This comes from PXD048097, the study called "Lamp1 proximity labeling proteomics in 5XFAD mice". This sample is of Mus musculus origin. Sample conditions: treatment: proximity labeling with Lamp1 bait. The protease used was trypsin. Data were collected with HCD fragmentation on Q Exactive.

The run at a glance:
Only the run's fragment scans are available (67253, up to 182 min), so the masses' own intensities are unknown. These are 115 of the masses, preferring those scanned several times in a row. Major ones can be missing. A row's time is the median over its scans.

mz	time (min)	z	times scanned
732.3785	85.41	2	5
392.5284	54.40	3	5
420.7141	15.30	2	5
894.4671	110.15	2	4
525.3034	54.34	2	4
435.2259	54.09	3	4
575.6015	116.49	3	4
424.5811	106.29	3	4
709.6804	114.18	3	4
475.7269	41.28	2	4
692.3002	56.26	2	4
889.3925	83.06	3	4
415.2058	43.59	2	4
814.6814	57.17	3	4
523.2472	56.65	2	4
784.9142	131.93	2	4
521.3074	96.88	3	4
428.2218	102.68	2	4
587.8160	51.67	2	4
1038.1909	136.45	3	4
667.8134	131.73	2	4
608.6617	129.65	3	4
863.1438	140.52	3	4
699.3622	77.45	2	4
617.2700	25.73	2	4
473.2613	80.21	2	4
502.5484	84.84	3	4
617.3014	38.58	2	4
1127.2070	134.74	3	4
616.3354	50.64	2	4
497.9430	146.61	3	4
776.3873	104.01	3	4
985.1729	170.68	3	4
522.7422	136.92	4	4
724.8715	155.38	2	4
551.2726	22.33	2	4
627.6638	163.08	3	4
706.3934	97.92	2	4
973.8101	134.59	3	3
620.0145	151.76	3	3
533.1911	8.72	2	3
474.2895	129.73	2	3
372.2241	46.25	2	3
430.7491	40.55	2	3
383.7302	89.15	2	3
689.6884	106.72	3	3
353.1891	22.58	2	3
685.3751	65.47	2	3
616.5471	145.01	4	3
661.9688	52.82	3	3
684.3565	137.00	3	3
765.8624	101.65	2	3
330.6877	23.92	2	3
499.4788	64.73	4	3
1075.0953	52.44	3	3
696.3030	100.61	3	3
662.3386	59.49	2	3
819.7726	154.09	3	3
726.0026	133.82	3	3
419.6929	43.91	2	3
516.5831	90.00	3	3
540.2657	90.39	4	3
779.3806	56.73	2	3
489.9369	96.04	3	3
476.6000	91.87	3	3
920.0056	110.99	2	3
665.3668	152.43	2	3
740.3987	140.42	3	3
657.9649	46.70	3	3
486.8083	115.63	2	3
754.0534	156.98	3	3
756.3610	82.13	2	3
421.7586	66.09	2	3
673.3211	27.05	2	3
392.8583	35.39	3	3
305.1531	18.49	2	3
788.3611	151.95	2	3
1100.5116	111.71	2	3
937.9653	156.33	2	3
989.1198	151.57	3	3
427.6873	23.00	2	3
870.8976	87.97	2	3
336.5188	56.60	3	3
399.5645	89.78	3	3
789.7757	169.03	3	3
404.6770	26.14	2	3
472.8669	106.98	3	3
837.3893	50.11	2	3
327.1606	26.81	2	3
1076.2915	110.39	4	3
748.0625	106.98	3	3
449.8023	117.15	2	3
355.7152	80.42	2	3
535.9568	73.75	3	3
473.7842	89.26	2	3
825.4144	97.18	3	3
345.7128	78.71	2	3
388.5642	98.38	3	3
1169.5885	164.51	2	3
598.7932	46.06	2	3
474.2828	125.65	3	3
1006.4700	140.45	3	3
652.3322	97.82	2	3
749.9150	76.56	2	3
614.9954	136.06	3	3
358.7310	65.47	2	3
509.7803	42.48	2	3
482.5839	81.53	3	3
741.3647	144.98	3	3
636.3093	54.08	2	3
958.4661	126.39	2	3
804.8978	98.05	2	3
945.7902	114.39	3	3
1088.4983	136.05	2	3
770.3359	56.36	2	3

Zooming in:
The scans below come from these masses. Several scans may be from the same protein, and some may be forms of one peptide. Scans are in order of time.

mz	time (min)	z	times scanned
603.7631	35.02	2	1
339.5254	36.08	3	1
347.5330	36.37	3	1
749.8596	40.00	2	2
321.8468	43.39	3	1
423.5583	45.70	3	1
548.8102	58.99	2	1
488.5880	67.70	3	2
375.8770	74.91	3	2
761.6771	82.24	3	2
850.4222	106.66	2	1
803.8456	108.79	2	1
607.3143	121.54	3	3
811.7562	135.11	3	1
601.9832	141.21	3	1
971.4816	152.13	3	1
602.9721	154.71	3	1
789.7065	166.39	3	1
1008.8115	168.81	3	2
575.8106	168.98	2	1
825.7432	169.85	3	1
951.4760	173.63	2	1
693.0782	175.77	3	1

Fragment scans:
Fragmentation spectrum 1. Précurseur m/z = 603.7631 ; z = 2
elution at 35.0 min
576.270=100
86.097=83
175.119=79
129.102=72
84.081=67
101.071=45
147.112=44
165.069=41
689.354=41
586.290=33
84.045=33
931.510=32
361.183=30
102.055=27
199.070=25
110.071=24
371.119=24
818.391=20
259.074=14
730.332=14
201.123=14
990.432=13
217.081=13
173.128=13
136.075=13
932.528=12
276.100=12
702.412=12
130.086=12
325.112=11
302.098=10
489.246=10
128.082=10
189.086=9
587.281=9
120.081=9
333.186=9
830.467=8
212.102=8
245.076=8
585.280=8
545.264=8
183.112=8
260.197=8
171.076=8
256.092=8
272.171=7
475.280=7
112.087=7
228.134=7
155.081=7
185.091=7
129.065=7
Assignments: y1 (175.12), y3 (361.18), y4 (489.25), y5 (576.27), y6 (689.35), y7 (818.39), y9 (990.43), b2 (217.08), b2-H2O (199.07), b3-H2O (256.09), b4-H2O (371.12), a1 (102.06), a2 (189.09), LS-CO internal (173.13), LS-H2O internal (183.11), LS internal (201.12), DE internal (245.08), GDE internal (302.10), immonium E-H2O (84.05), immonium L/I (86.10), immonium Q (101.07), immonium R-NH3 (112.09)
Peptide call: ESGDELSQADR
Reliability: high
Source protein: Dystonin (Dst, Q91ZU6)

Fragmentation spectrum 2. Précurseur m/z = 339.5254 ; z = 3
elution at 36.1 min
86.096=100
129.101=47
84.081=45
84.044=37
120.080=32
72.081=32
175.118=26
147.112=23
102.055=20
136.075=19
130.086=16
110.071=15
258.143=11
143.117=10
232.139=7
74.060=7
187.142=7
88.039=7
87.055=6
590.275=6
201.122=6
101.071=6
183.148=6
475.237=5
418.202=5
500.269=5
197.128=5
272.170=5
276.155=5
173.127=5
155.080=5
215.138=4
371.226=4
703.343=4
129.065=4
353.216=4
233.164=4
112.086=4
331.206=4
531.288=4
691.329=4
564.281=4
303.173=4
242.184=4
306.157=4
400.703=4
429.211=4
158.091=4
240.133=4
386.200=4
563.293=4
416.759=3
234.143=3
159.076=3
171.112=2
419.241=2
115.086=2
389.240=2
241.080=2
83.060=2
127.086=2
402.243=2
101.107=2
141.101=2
Assignments: y1 (147.11), y1 2+ (74.06), y2 (276.16), y3 (389.24), b2 (242.18), b3 (371.23), b4 (500.27), y1-H2O (129.10), y1-NH3 (130.09), y2-H2O (258.14), b3-H2O (353.22), b5-NH3 2+ (306.16), a1 (101.11), immonium E-H2O (84.04), immonium K-NH3 (84.08), immonium L/I (86.10), immonium Q (101.07), immonium E (102.06)
Peptide call: KLEEQLEK
Reliability: high
Source protein: Citron Rho-interacting kinase (Cit, P49025)

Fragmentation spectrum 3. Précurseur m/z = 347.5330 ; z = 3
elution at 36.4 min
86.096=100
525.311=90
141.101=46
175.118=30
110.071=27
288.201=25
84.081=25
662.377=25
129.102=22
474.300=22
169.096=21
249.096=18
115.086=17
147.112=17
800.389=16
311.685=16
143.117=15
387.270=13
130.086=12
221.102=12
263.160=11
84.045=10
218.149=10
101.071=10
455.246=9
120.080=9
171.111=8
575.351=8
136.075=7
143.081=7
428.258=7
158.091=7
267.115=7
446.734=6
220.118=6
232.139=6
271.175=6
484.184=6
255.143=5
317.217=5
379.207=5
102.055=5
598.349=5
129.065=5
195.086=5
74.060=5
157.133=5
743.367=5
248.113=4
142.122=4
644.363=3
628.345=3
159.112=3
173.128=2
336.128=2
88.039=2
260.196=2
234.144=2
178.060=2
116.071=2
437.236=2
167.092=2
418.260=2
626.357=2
Assignments: y1 (175.12), y2 (288.20), y3 (387.27), y4 (474.30), y5 (575.35), y6 (662.38), b3 (379.21), y1-NH3 (158.09), y2-NH3 (271.18), y6-H2O (644.36), y8-H2O 2+ (455.25), immonium T (74.06), immonium Q-NH3 (84.05), immonium L/I (86.10), immonium Q (101.07), immonium H (110.07)
Peptide call: LQHSTSVLR
Reliability: high
Source protein: IQ motif and SEC7 domain-containing protein 1 (Iqsec1, Q8R0S2)

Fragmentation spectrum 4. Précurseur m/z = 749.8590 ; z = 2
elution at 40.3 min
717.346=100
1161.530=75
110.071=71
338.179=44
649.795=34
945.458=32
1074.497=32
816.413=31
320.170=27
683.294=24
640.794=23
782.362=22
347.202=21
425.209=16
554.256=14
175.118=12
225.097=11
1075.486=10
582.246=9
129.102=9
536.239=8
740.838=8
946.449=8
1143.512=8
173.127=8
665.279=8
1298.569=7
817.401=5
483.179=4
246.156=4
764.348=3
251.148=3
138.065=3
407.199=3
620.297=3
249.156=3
Assignments: y1 (175.12), y2 (246.16), y3 (347.20), y6 (620.30), y7 (717.35), y8 (816.41), y9 (945.46), y10 (1074.50), y11 (1161.53), y12 2+ (649.80), b3 (338.18), b4 (425.21), b5 (554.26), b6 (683.29), b7 (782.36), y11-H2O (1143.51), y12-H2O 2+ (640.79), b3-H2O (320.17), b4-H2O (407.20), b5-H2O (536.24), b6-H2O (665.28), b7-H2O (764.35), a2 (173.13), HS internal (225.10), LH internal (251.15), HSEE internal (483.18), immonium H (110.07)
Peptide call: SLHSEEVPASDTAR
Reliability: high
Source protein: IQ motif and SEC7 domain-containing protein 1 (Iqsec1, Q8R0S2)

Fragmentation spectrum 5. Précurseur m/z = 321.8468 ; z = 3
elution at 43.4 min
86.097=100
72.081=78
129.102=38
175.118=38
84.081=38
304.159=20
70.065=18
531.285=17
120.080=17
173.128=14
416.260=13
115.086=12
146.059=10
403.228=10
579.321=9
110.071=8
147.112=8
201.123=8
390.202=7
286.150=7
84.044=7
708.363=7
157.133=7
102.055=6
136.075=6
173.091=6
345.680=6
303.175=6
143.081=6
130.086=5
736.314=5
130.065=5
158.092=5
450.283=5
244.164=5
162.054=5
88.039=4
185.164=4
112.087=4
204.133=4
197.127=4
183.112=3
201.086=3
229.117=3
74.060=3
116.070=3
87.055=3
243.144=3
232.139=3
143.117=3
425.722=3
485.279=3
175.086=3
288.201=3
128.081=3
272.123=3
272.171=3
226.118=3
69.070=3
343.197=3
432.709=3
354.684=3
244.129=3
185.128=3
Assignments: y1 (175.12), y3 (450.28), y4 (579.32), y5 (708.36), y5 2+ (354.68), y6 2+ (390.20), y7 2+ (425.72), b2 (185.13), y1-NH3 (158.09), y5-H2O 2+ (345.68), a2 (157.13), AAE internal (272.12), immonium E-H2O (84.04), immonium K-NH3 (84.08), immonium L/I (86.10), immonium E (102.06), immonium R-NH3 (112.09), immonium F (120.08)
Peptide call: LAAEEFKR
Reliability: high
Source protein: Citron Rho-interacting kinase (Cit, P49025)

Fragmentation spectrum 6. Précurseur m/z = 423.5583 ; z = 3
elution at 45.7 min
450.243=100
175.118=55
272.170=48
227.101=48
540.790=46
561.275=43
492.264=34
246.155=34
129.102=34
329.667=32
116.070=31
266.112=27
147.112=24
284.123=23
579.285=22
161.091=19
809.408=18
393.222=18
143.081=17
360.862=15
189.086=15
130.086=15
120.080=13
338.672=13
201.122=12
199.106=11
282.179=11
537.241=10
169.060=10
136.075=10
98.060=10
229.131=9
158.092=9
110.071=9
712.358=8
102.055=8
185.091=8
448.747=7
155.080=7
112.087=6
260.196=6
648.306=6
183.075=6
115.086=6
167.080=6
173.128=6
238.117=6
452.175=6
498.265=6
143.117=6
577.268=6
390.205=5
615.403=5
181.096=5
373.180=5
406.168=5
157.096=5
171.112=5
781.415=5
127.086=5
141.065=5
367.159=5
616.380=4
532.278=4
Assignments: y1 (175.12), y2 (272.17), y4 (498.27), y7 2+ (448.75), y8 2+ (492.26), y9 2+ (540.79), y9 3+ (360.86), b2 (189.09), y1-NH3 (158.09), y9-NH3 2+ (532.28), a2 (161.09), immonium E (102.06), immonium R-NH3 (112.09)
Peptide call: STPSLERPEPR
Reliability: high
Source protein: IQ motif and SEC7 domain-containing protein 1 (Iqsec1, Q8R0S2)

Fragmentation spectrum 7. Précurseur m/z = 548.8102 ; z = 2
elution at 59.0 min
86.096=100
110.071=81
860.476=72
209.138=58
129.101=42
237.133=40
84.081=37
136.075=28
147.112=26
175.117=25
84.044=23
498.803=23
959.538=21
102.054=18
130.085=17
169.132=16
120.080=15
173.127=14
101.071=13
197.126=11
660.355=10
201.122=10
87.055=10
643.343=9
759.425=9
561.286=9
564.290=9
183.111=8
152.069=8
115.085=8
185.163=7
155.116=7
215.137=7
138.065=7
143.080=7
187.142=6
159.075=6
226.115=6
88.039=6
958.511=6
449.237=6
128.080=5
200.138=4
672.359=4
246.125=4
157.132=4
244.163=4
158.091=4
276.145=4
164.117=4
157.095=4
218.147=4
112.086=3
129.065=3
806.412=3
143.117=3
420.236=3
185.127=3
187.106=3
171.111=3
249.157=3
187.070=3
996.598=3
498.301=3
Assignments: y1 (175.12), y5 (561.29), y6 (660.36), y7 (759.43), y8 (860.48), y9 (959.54), b2 (237.13), y1-NH3 (158.09), y6-NH3 (643.34), a2 (209.14), VG-CO internal (129.10), VG internal (157.10), GE-CO internal (159.08), VT-CO internal (173.13), VT-H2O internal (183.11), GE internal (187.07), VT internal (201.12), immonium E-H2O (84.04), immonium L/I (86.10), immonium E (102.05), immonium H (110.07), immonium R-NH3 (112.09)
Peptide call: HVTVVGELSR
Reliability: high
Source protein: Vacuolar protein sorting-associated protein 45 (Vps45, P97390)

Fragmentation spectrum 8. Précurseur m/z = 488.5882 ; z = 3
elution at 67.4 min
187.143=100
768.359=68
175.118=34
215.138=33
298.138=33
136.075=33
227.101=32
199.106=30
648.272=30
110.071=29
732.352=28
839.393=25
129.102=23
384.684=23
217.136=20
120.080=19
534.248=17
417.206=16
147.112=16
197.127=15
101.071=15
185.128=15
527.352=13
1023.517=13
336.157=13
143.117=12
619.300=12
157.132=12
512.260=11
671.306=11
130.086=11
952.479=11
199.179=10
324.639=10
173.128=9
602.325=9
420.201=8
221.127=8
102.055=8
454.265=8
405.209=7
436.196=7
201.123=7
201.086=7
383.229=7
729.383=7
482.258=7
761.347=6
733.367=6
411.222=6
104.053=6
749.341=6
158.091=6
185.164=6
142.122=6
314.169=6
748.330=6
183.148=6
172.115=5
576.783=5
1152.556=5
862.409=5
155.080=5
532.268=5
Assignments: y1 (175.12), y3 (405.21), y4 (534.25), y5 (671.31), y5 2+ (336.16), y6 (768.36), y6 2+ (384.68), y7 (839.39), y7 2+ (420.20), y8 (952.48), y9 (1023.52), y9 2+ (512.26), y10 (1152.56), y10 2+ (576.78), y11 3+ (417.21), b2 (215.14), y1-NH3 (158.09), b2-H2O (197.13), a2 (187.14), AL-CO internal (157.13), AL internal (185.13), PE-CO internal (199.11), EA internal (201.09), PE internal (227.10), PEA internal (298.14), EAL internal (314.17), LPEA internal (411.22), PEALA internal (482.26), immonium E (102.06), immonium H (110.07)
Peptide call: TLPEALAPHETER
Reliability: high
Source protein: NAD-dependent protein deacylase sirtuin-5, mitochondrial (Sirt5, Q8K2C6)

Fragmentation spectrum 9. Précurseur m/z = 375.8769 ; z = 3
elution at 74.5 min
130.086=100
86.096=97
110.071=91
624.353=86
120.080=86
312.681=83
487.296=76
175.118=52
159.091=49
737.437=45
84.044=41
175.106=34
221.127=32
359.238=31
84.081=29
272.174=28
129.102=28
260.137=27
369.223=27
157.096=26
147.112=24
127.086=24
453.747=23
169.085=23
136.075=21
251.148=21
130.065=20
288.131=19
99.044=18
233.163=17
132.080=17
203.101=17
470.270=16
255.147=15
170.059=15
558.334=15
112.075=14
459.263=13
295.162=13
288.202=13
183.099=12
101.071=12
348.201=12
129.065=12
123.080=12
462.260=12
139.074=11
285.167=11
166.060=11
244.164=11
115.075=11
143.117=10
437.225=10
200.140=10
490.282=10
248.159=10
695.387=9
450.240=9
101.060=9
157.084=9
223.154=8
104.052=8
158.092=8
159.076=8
Assignments: y1 (175.12), y2 (288.20), y3 (359.24), y4 (487.30), y5 (624.35), y5 2+ (312.68), y6 (737.44), y6 2+ (369.22), y7 2+ (462.26), b2 (203.10), y1-NH3 (158.09), y4-NH3 (470.27), y7-NH3 2+ (453.75), a2 (175.11), LH-CO internal (223.15), LH internal (251.15), TW-CO internal (260.14), TW internal (288.13), WLH internal (437.23), LHQA internal (450.24), immonium Q-NH3 (84.04), immonium L/I (86.10), immonium Q (101.07), immonium H (110.07), immonium W (159.09)
Peptide call: TTWLHQALR
Reliability: high
Source protein: C-terminal-binding protein 1 (Ctbp1, O88712)

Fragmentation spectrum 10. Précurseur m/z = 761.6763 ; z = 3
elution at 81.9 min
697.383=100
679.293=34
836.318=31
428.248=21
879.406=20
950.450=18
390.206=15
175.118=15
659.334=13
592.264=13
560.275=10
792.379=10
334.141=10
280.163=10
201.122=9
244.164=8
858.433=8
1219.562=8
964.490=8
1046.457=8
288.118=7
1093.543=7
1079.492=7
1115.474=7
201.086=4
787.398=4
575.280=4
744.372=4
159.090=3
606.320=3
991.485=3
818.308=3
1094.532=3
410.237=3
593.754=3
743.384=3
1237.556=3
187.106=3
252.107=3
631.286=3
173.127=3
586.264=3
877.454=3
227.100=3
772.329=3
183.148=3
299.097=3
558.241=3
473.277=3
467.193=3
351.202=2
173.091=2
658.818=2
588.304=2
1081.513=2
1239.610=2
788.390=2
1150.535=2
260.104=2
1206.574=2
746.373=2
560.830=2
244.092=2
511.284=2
Assignments: y1 (175.12), y3 (390.21), y5 (592.26), y6 (679.29), y7 (792.38), y8 (879.41), y9 (950.45), y10 (1079.49), y11 (1150.54), y12 (1237.56), b4 2+ (260.10), b7 (836.32), b8 2+ (467.19), b9 (1046.46), y5-NH3 2+ (288.12), y12-H2O (1219.56), b7-H2O (818.31), b10-H2O (1115.47), b10-H2O 2+ (558.24), b11-H2O 2+ (593.75), AE-CO internal (173.09), LS-CO internal (173.13), AE internal (201.09), LS internal (201.12), EP internal (227.10)
Peptide call: HSFM(+15.99)STEPLSAEASLSSDSQR
Reliability: high
Source protein: RUN domain-containing protein 3A (Rundc3a, O08576)

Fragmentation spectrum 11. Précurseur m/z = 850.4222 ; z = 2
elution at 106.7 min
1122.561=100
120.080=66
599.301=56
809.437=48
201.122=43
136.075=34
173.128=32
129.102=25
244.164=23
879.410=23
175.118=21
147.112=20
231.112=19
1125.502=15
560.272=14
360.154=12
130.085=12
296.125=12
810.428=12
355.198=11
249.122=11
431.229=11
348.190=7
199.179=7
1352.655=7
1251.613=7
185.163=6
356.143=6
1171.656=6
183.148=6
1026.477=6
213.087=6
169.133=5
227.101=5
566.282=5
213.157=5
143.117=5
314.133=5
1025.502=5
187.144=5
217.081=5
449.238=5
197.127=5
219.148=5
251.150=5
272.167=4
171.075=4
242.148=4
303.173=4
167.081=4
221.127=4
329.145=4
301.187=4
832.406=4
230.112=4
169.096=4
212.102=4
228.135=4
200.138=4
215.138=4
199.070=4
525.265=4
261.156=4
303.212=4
Assignments: y1 (147.11), y2 (244.16), y5 (599.30), y7 (809.44), y9 (1025.50), y10 (1122.56), y11 (1251.61), y12 (1352.66), b2 (201.12), b3 (348.19), b4 (449.24), y1-H2O (129.10), y1-NH3 (130.09), y3-H2O (355.20), b4-H2O (431.23), b5-H2O (560.27), a2 (173.13), SE-H2O internal (199.07), SE internal (217.08), FT-CO internal (221.13), EP internal (227.10), FT-H2O internal (231.11), FT internal (249.12), LF internal (261.16), EPS-H2O internal (296.13), EPS internal (314.13), PEE internal (356.14), PLPEE internal (566.28), immonium F (120.08)
Peptide call: SLFTEPSEPLPEEPK
Reliability: high
Source protein: Probable proton-coupled zinc antiporter SLC30A3 (Slc30a3, P97441)

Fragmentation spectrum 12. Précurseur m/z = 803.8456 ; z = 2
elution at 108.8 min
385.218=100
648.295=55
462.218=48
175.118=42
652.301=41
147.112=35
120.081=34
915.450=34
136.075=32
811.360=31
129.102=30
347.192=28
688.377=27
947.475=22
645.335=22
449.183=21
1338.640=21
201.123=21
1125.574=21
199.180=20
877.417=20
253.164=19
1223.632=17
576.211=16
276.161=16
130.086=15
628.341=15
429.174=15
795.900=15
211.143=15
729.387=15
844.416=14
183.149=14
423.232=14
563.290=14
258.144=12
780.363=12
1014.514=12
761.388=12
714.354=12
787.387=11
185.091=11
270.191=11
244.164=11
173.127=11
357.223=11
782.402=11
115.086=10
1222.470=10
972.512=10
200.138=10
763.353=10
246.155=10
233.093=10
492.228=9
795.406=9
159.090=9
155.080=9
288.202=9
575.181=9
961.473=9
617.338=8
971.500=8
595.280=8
Assignments: y1 (147.11), y3 (347.19), y4 (462.22), y5 (648.30), y6 (811.36), y9 (1222.47), b3 (385.22), b5 (645.34), y1-H2O (129.10), y1-NH3 (130.09), y2-H2O (258.14), a2 (201.12), a3 (357.22), a5 (617.34), PYC(+47.98)Y internal (575.18), immonium Y (136.08), immonium W (159.09)
Peptide call: DIRPYC(+47.98)YWDAEK
Reliability: fairly high
Source protein: Aspartate aminotransferase, cytoplasmic (Got1, P05201)

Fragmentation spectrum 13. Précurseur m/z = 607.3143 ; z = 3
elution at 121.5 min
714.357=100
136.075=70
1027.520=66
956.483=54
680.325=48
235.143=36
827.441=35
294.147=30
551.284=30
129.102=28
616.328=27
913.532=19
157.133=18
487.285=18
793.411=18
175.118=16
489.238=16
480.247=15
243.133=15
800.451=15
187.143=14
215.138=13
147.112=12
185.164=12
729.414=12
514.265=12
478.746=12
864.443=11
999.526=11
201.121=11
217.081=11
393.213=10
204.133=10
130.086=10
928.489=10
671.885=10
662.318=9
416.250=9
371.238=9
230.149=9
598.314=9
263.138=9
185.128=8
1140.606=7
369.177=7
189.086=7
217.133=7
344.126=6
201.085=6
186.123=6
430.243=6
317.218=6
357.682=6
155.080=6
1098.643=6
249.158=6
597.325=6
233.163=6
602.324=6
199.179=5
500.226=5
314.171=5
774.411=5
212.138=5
Assignments: y1 (147.11), y2 (294.15), y3 (393.21), y4 (480.25), y5 (551.28), y6 (680.33), y7 (793.41), y8 (864.44), b2 (215.14), b3 (371.24), b3 2+ (186.12), b6 (714.36), b6 2+ (357.68), b7 (827.44), b8 (956.48), b8 2+ (478.75), b9 (1027.52), b9 2+ (514.27), b10 (1140.61), y1-H2O (129.10), y1-NH3 (130.09), y2-CH4SO (230.15), y4-CH4SO (416.25), y5-CH4SO (487.29), y6-CH4SO (616.33), y6-H2O (662.32), y7-CH4SO (729.41), y8-CH4SO (800.45), a2 (187.14), a8 (928.49), a9 (999.53), AI-CO internal (157.13), AI internal (185.13), EA internal (201.09), IE internal (243.13), IEA internal (314.17), PMD internal (344.13), RPMD internal (500.23)
Peptide call: TIRPMDIEAIEASVM(+15.99)K
Reliability: high
Source protein: Pyruvate dehydrogenase E1 component subunit beta, mitochondrial (Pdhb, Q9D051)

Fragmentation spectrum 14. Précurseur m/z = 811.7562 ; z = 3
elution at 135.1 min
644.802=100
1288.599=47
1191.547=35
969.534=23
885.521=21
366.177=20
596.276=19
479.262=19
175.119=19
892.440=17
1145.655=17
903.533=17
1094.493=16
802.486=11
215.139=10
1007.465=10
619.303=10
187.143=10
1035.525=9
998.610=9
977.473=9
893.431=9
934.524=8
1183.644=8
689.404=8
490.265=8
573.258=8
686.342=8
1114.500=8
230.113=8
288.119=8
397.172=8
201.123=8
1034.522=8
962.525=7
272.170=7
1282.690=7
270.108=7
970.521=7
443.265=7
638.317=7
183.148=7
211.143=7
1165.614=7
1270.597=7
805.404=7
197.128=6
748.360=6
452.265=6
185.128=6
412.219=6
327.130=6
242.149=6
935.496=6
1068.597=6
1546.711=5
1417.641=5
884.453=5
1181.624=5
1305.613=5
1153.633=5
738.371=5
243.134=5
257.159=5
Assignments: y1 (175.12), y4 (490.27), y5 (619.30), y7 (805.40), y8 (892.44), y9 (1007.47), y10 (1094.49), y11 (1191.55), y11 2+ (596.28), y12 (1288.60), y12 2+ (644.80), y13 (1417.64), b3 (366.18), b4 (479.26), b6 (689.40), b7 (802.49), b8 (903.53), b8 2+ (452.27), b10 (1145.66), y12-H2O (1270.60), b8-H2O (885.52), b8-H2O 2+ (443.27), b9-H2O (998.61), a2 (201.12), LP-CO internal (183.15), LT-CO internal (187.14), LT-H2O internal (197.13), LP internal (211.14), LT internal (215.14), IE internal (243.13), PPSD internal (397.17)
Peptide call: VEHLPLLTIEPPSDSSVELSDR
Reliability: high
Source protein: IQ motif and SEC7 domain-containing protein 1 (Iqsec1, Q8R0S2)

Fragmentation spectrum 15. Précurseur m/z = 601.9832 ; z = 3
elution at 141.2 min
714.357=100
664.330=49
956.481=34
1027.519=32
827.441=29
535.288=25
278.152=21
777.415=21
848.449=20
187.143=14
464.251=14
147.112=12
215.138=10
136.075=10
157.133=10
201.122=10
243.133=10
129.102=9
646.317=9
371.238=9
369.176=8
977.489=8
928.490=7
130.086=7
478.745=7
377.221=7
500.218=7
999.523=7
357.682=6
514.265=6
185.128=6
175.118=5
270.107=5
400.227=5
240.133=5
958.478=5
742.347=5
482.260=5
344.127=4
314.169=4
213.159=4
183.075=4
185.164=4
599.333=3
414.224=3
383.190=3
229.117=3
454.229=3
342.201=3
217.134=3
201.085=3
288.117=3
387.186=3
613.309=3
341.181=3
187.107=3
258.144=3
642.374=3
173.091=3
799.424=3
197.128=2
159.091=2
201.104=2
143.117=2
Relative to scan 13, the neutral mass is about 15.99 Da lighter. The peaks in common include that scan's b6, b6 2+, b7, b8, b8 2+, b9, b9 2+ and y1. Moved by the same mass: scan 13's y2 to 278.15, y3 to 377.22, y4 to 464.25, y5 to 535.29, y6 to 664.33.
Assignments: y1 (147.11), y2 (278.15), y3 (377.22), y4 (464.25), y5 (535.29), y6 (664.33), y7 (777.42), y8 (848.45), y9 (977.49), b2 (215.14), b3 (371.24), b5 (599.33), b6 (714.36), b6 2+ (357.68), b7 (827.44), b7 2+ (414.22), b8 (956.48), b8 2+ (478.75), b9 (1027.52), b9 2+ (514.27), y1-H2O (129.10), y1-NH3 (130.09), y6-H2O (646.32), b2-H2O (197.13), a2 (187.14), a8 (928.49), a9 (999.52), AI-CO internal (157.13), EA-CO internal (173.09), EA-H2O internal (183.08), AI internal (185.13), SV internal (187.11), EA internal (201.09), DI-CO internal (201.12), DI internal (229.12), ASV-H2O internal (240.13), IE internal (243.13), ASV internal (258.14), EAS-H2O internal (270.11), EAS internal (288.12), IEA internal (314.17), PMD internal (344.13), EASV internal (387.19)
Peptide call: TIRPMDIEAIEASVMK
Reliability: high
Source protein: Pyruvate dehydrogenase E1 component subunit beta, mitochondrial (Pdhb, Q9D051)

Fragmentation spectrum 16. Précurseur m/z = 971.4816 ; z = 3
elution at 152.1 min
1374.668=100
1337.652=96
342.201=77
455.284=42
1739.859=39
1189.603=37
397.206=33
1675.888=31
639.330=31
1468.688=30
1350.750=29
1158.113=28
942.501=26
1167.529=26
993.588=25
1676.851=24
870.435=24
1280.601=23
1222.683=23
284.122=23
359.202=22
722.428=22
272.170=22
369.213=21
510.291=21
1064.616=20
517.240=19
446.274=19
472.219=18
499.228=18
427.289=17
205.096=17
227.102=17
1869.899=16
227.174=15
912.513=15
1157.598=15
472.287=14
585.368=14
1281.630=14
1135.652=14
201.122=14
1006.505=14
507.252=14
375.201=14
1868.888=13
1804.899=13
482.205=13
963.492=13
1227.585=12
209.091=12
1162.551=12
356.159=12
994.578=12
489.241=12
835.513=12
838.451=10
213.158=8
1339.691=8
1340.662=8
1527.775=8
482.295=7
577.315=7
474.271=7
Assignments: y2 (272.17), y3 (359.20), y4 (472.29), y5 (585.37), y6 (722.43), y7 (835.51), y9 (993.59), y10 (1064.62), y11 (1135.65), y12 (1222.68), y15 (1527.78), y17 (1739.86), y17 2+ (870.44), y18 (1868.89), y23 2+ (1189.60), b2 (205.10), y18-CH4SO (1804.90), y23-CH4SO 2+ (1157.60), b6-H2O (517.24), PEG internal (284.12), PEGL internal (397.21), PEGLI internal (510.29), PEGLIE internal (639.33), y18 isotope (1869.90)
Peptide call: GFGSSVPEGLIEPDSM(+15.99)ASAASALHLLSPR
Reliability: high
Source protein: Enhancer of mRNA-decapping protein 4 (Edc4, Q3UJB9) (or a close relative)

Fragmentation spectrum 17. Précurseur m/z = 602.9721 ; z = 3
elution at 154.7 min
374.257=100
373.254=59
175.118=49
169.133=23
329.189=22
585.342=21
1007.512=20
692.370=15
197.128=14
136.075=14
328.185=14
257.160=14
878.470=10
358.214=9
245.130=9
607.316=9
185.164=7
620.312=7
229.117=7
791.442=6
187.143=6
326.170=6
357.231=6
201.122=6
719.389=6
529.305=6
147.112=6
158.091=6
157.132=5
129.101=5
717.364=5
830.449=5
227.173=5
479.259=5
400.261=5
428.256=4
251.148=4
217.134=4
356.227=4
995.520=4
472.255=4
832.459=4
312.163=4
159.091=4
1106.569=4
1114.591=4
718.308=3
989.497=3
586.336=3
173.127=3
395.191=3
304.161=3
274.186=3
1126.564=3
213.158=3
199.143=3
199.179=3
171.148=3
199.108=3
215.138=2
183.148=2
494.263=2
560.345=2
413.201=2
Assignments: y1 (175.12), y6 (718.31), b2 (213.16), y1-NH3 (158.09), b3-H2O (358.21), b6-H2O (717.36), b7-H2O (830.45), a2 (185.16), immonium Y (136.08)
Peptide call: VLYVMELLQNQDEGR
Reliability: low
Source protein: Enhancer of mRNA-decapping protein 4 (Edc4, Q3UJB9), if the peptide is right

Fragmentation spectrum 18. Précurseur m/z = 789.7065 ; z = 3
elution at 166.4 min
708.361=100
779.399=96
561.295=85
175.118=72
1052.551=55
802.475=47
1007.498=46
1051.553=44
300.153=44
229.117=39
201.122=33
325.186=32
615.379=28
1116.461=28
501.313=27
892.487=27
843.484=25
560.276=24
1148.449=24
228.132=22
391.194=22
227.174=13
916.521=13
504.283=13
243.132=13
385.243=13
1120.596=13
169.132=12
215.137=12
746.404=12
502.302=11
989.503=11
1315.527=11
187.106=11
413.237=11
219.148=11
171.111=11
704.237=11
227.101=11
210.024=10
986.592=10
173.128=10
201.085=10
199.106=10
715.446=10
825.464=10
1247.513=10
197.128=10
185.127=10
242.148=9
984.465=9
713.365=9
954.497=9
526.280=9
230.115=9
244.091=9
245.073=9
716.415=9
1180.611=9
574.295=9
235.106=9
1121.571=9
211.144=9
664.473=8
Assignments: y1 (175.12), y3 (391.19), y5 (561.30), y6 (708.36), y7 (779.40), y8 (892.49), y10 (1120.60), b2 (229.12), b3 (300.15), b4 (413.24), b10 (1116.46), b11 (1247.51), y9-H2O (989.50), a2 (201.12), a4 (385.24), GL internal (171.11), AI internal (185.13), IT-H2O internal (197.13), IT internal (215.14), EN internal (244.09), DE internal (245.07)
Peptide call: LDAITDEENDMLDLAFGLTDR
Reliability: high
Source protein: Adrenodoxin, mitochondrial (Fdx1, P46656)

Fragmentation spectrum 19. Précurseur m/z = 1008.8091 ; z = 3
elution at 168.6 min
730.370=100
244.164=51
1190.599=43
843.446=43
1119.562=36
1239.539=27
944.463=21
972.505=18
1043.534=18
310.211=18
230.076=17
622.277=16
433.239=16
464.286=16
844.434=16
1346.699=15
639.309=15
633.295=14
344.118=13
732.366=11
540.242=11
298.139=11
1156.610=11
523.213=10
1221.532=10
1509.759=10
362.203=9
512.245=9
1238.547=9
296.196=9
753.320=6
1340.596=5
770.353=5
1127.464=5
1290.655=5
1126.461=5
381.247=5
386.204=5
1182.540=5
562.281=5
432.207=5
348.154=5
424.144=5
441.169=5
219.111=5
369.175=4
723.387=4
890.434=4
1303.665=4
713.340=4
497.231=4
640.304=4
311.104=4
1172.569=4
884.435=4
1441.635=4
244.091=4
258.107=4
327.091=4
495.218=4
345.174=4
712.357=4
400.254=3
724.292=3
Assignments: y3 (362.20), y4 (433.24), y5 (562.28), y7 (730.37), y8 (843.45), y9 (972.51), y10 (1119.56), y11 (1190.60), y13 (1346.70), y14 (1509.76), b2 (230.08), b3 (344.12), b4 (441.17), b5 (540.24), b6 (639.31), b7 (770.35), y3-NH3 (345.17), y7-H2O (712.36), y7-NH3 (713.34), b3-NH3 (327.09), b4-NH3 (424.14), b5-NH3 (523.21), b6-NH3 (622.28), b7-NH3 (753.32), b11-NH3 (1238.55), a5 (512.25), AF internal (219.11), EN internal (244.09), PVV internal (296.20), PAE internal (298.14), M(+15.99)Y internal (311.10), AFE internal (348.15), PAEA internal (369.18), PAEAQ internal (497.23)
Peptide call: DNNPVVMLENELM(+15.99)YGVAFELPAEAQSK
Reliability: fairly high
Source protein: Pyruvate dehydrogenase E1 component subunit beta, mitochondrial (Pdhb, Q9D051)

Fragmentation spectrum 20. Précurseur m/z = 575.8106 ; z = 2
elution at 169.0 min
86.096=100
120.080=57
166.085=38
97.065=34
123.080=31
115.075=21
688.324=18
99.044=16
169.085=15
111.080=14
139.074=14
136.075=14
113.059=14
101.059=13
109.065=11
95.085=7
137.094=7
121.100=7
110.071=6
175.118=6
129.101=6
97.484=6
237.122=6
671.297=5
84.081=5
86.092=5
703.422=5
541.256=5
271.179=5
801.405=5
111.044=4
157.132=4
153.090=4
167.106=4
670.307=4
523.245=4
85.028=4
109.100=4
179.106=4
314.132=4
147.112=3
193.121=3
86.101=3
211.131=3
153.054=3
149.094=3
Assignments: y1 (166.09), y2 (237.12), b5 (541.26), b6 (688.32), b7 (801.41), b5-H2O (523.25), b6-H2O (670.31), b6-NH3 (671.30), PDT internal (314.13), immonium L/I (86.10), immonium F (120.08)
Peptide call: NPDTIFILAF
Reliability: high
Source protein: IQ motif and SEC7 domain-containing protein 1 (Iqsec1, Q8R0S2) (or a close relative)

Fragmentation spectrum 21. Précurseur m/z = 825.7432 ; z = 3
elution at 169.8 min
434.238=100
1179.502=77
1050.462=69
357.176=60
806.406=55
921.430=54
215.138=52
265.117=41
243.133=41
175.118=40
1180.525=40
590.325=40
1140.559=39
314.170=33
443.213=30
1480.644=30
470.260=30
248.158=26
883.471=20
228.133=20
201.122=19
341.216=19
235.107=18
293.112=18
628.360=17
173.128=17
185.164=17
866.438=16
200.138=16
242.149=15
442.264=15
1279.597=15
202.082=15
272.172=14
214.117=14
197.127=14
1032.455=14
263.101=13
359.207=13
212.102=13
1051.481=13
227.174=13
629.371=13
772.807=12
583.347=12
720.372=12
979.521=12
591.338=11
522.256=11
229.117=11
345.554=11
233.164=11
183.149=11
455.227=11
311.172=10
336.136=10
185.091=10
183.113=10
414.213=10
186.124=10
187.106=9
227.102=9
Assignments: y2 (248.16), y3 (434.24), y5 (590.33), y7 (806.41), y8 (921.43), y9 (1050.46), y10 (1179.50), b2 (243.13), b3 (357.18), b4 (470.26), b5 (583.35), b7 (883.47), y9-H2O (1032.46), b7-NH3 (866.44), b8-NH3 (979.52), a2 (215.14), a4 (442.26), LS-CO internal (173.13), LS-H2O internal (183.11), NV-CO internal (186.12), NL-CO internal (200.14), LS internal (201.12), SN internal (202.08), NV internal (214.12), LL internal (227.17), NL internal (228.13), VE internal (229.12), NLL internal (341.22), LNW internal (414.21)
Peptide call: IENLLNWLSNVEEDSEGVWTK
Reliability: high
Source protein: Dystonin (Dst, Q91ZU6)

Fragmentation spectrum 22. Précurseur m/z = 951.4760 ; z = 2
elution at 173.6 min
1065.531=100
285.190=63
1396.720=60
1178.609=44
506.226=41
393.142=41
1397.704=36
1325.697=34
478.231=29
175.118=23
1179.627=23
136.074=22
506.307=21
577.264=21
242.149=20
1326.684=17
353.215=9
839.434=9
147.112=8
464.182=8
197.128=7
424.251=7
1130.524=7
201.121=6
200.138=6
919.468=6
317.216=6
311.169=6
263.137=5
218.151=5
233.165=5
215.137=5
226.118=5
Assignments: y1 (175.12), y4 (506.31), y7 (839.43), y9 (1065.53), y10 (1178.61), y11 (1325.70), y12 (1396.72), b3 (242.15), b4 (393.14), b5 (506.23), b6 (577.26), a5 (478.23)
Peptide call: LGAC(+47.98)LAFLPEAFDFIAR
Reliability: fairly high
Source protein: Deaminated glutathione amidase (Nit1, Q8VDK1)

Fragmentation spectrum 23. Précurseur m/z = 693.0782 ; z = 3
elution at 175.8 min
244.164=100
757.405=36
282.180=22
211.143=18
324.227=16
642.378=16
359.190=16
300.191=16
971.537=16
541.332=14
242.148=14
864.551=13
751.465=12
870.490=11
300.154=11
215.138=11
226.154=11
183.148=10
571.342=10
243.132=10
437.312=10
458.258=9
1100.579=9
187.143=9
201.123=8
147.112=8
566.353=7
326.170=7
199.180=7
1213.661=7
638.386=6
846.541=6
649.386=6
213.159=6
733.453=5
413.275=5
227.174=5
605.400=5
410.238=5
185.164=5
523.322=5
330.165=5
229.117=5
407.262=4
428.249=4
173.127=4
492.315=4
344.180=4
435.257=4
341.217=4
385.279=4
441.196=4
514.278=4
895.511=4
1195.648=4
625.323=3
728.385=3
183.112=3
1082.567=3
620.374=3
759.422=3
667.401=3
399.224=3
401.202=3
Assignments: y1 (147.11), y2 (244.16), y3 (359.19), y4 (458.26), y5 (571.34), y6 (642.38), y7 (757.41), y8 (870.49), y9 (971.54), y10 (1100.58), y11 (1213.66), b2 (201.12), b3 (300.19), b4 (413.28), b5 (541.33), b6 (638.39), b7 (751.47), b8 (864.55), y2-H2O (226.15), y10-H2O (1082.57), y11-H2O (1195.65), b2-H2O (183.11), b3-H2O (282.18), b5-H2O (523.32), b6-H2O (620.37), b7-H2O (733.45), b8-H2O (846.54), a2 (173.13), a4 (385.28), PL-CO internal (183.15), VL-CO internal (185.16), TL-CO internal (187.14), LI-CO internal (199.18), PL internal (211.14), VL internal (213.16), TL internal (215.14), LI internal (227.17), LD internal (229.12), LQ internal (242.15), LE internal (243.13), LDA internal (300.15), PLI internal (324.23), LET-H2O internal (326.17), TLD internal (330.17), VLQ internal (341.22), LET internal (344.18), DALV internal (399.22), TLDA internal (401.20), SVLQ internal (428.25), PLIL internal (437.31), PLILE internal (566.35), PLILET internal (667.40)
Peptide call: LSVLQPLILETLDALVDPK
Reliability: high
Source protein: Magnesium transporter MRS2 homolog, mitochondrial (Mrs2, Q5NCE8)

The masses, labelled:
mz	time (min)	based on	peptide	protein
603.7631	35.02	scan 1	ESGDELSQADR	Dst
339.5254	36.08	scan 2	KLEEQLEK	Cit
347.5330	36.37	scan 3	LQHSTSVLR	Iqsec1
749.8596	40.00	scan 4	SLHSEEVPASDTAR	Iqsec1
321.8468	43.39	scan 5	LAAEEFKR	Cit
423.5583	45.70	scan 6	STPSLERPEPR	Iqsec1
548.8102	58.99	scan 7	HVTVVGELSR	Vps45
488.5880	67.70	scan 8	TLPEALAPHETER	Sirt5
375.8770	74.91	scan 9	TTWLHQALR	Ctbp1
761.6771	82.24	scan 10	HSFM(+15.99)STEPLSAEASLSSDSQR	Rundc3a
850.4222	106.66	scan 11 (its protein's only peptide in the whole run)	SLFTEPSEPLPEEPK	Slc30a3 (rests on one peptide)
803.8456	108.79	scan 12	DIRPYC(+47.98)YWDAEK	Got1
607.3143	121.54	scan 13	TIRPMDIEAIEASVM(+15.99)K	Pdhb
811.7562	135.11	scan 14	VEHLPLLTIEPPSDSSVELSDR	Iqsec1
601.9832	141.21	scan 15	TIRPMDIEAIEASVMK	Pdhb
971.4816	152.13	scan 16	GFGSSVPEGLIEPDSM(+15.99)ASAASALHLLSPR	Edc4 (or a close relative)
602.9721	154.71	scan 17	VLYVMELLQNQDEGR (uncertain)	Edc4, if the peptide is right
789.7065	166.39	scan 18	LDAITDEENDMLDLAFGLTDR	Fdx1
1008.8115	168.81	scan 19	DNNPVVMLENELM(+15.99)YGVAFELPAEAQSK	Pdhb
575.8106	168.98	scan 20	NPDTIFILAF	Iqsec1 (or a close relative)
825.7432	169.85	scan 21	IENLLNWLSNVEEDSEGVWTK	Dst
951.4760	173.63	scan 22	LGAC(+47.98)LAFLPEAFDFIAR	Nit1
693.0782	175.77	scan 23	LSVLQPLILETLDALVDPK	Mrs2

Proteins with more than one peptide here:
- Scans 1 and 21: 2 peptides of Dystonin (Dst, Q91ZU6). These scans cover residues 3639-3649 and 3705-3725 of its 7393 residues.
- Scans 2 and 5: 2 peptides of Citron Rho-interacting kinase (Cit, P49025). These scans cover residues 593-600 and 873-880 of its 2055 residues.
- Scans 3, 4, 6, 14 and 20: 5 peptides of IQ motif and SEC7 domain-containing protein 1 (Iqsec1, Q8R0S2). These scans cover residues 83-91, 260-273, 359-369, 372-393 and 646-655 of its 961 residues. 1 of the peptides could also come from a close relative.
- Scans 13, 15 and 19: 2 peptides of Pyruvate dehydrogenase E1 component subunit beta, mitochondrial (Pdhb, Q9D051). These scans cover residues 193-219 and 270-285 of its 359 residues.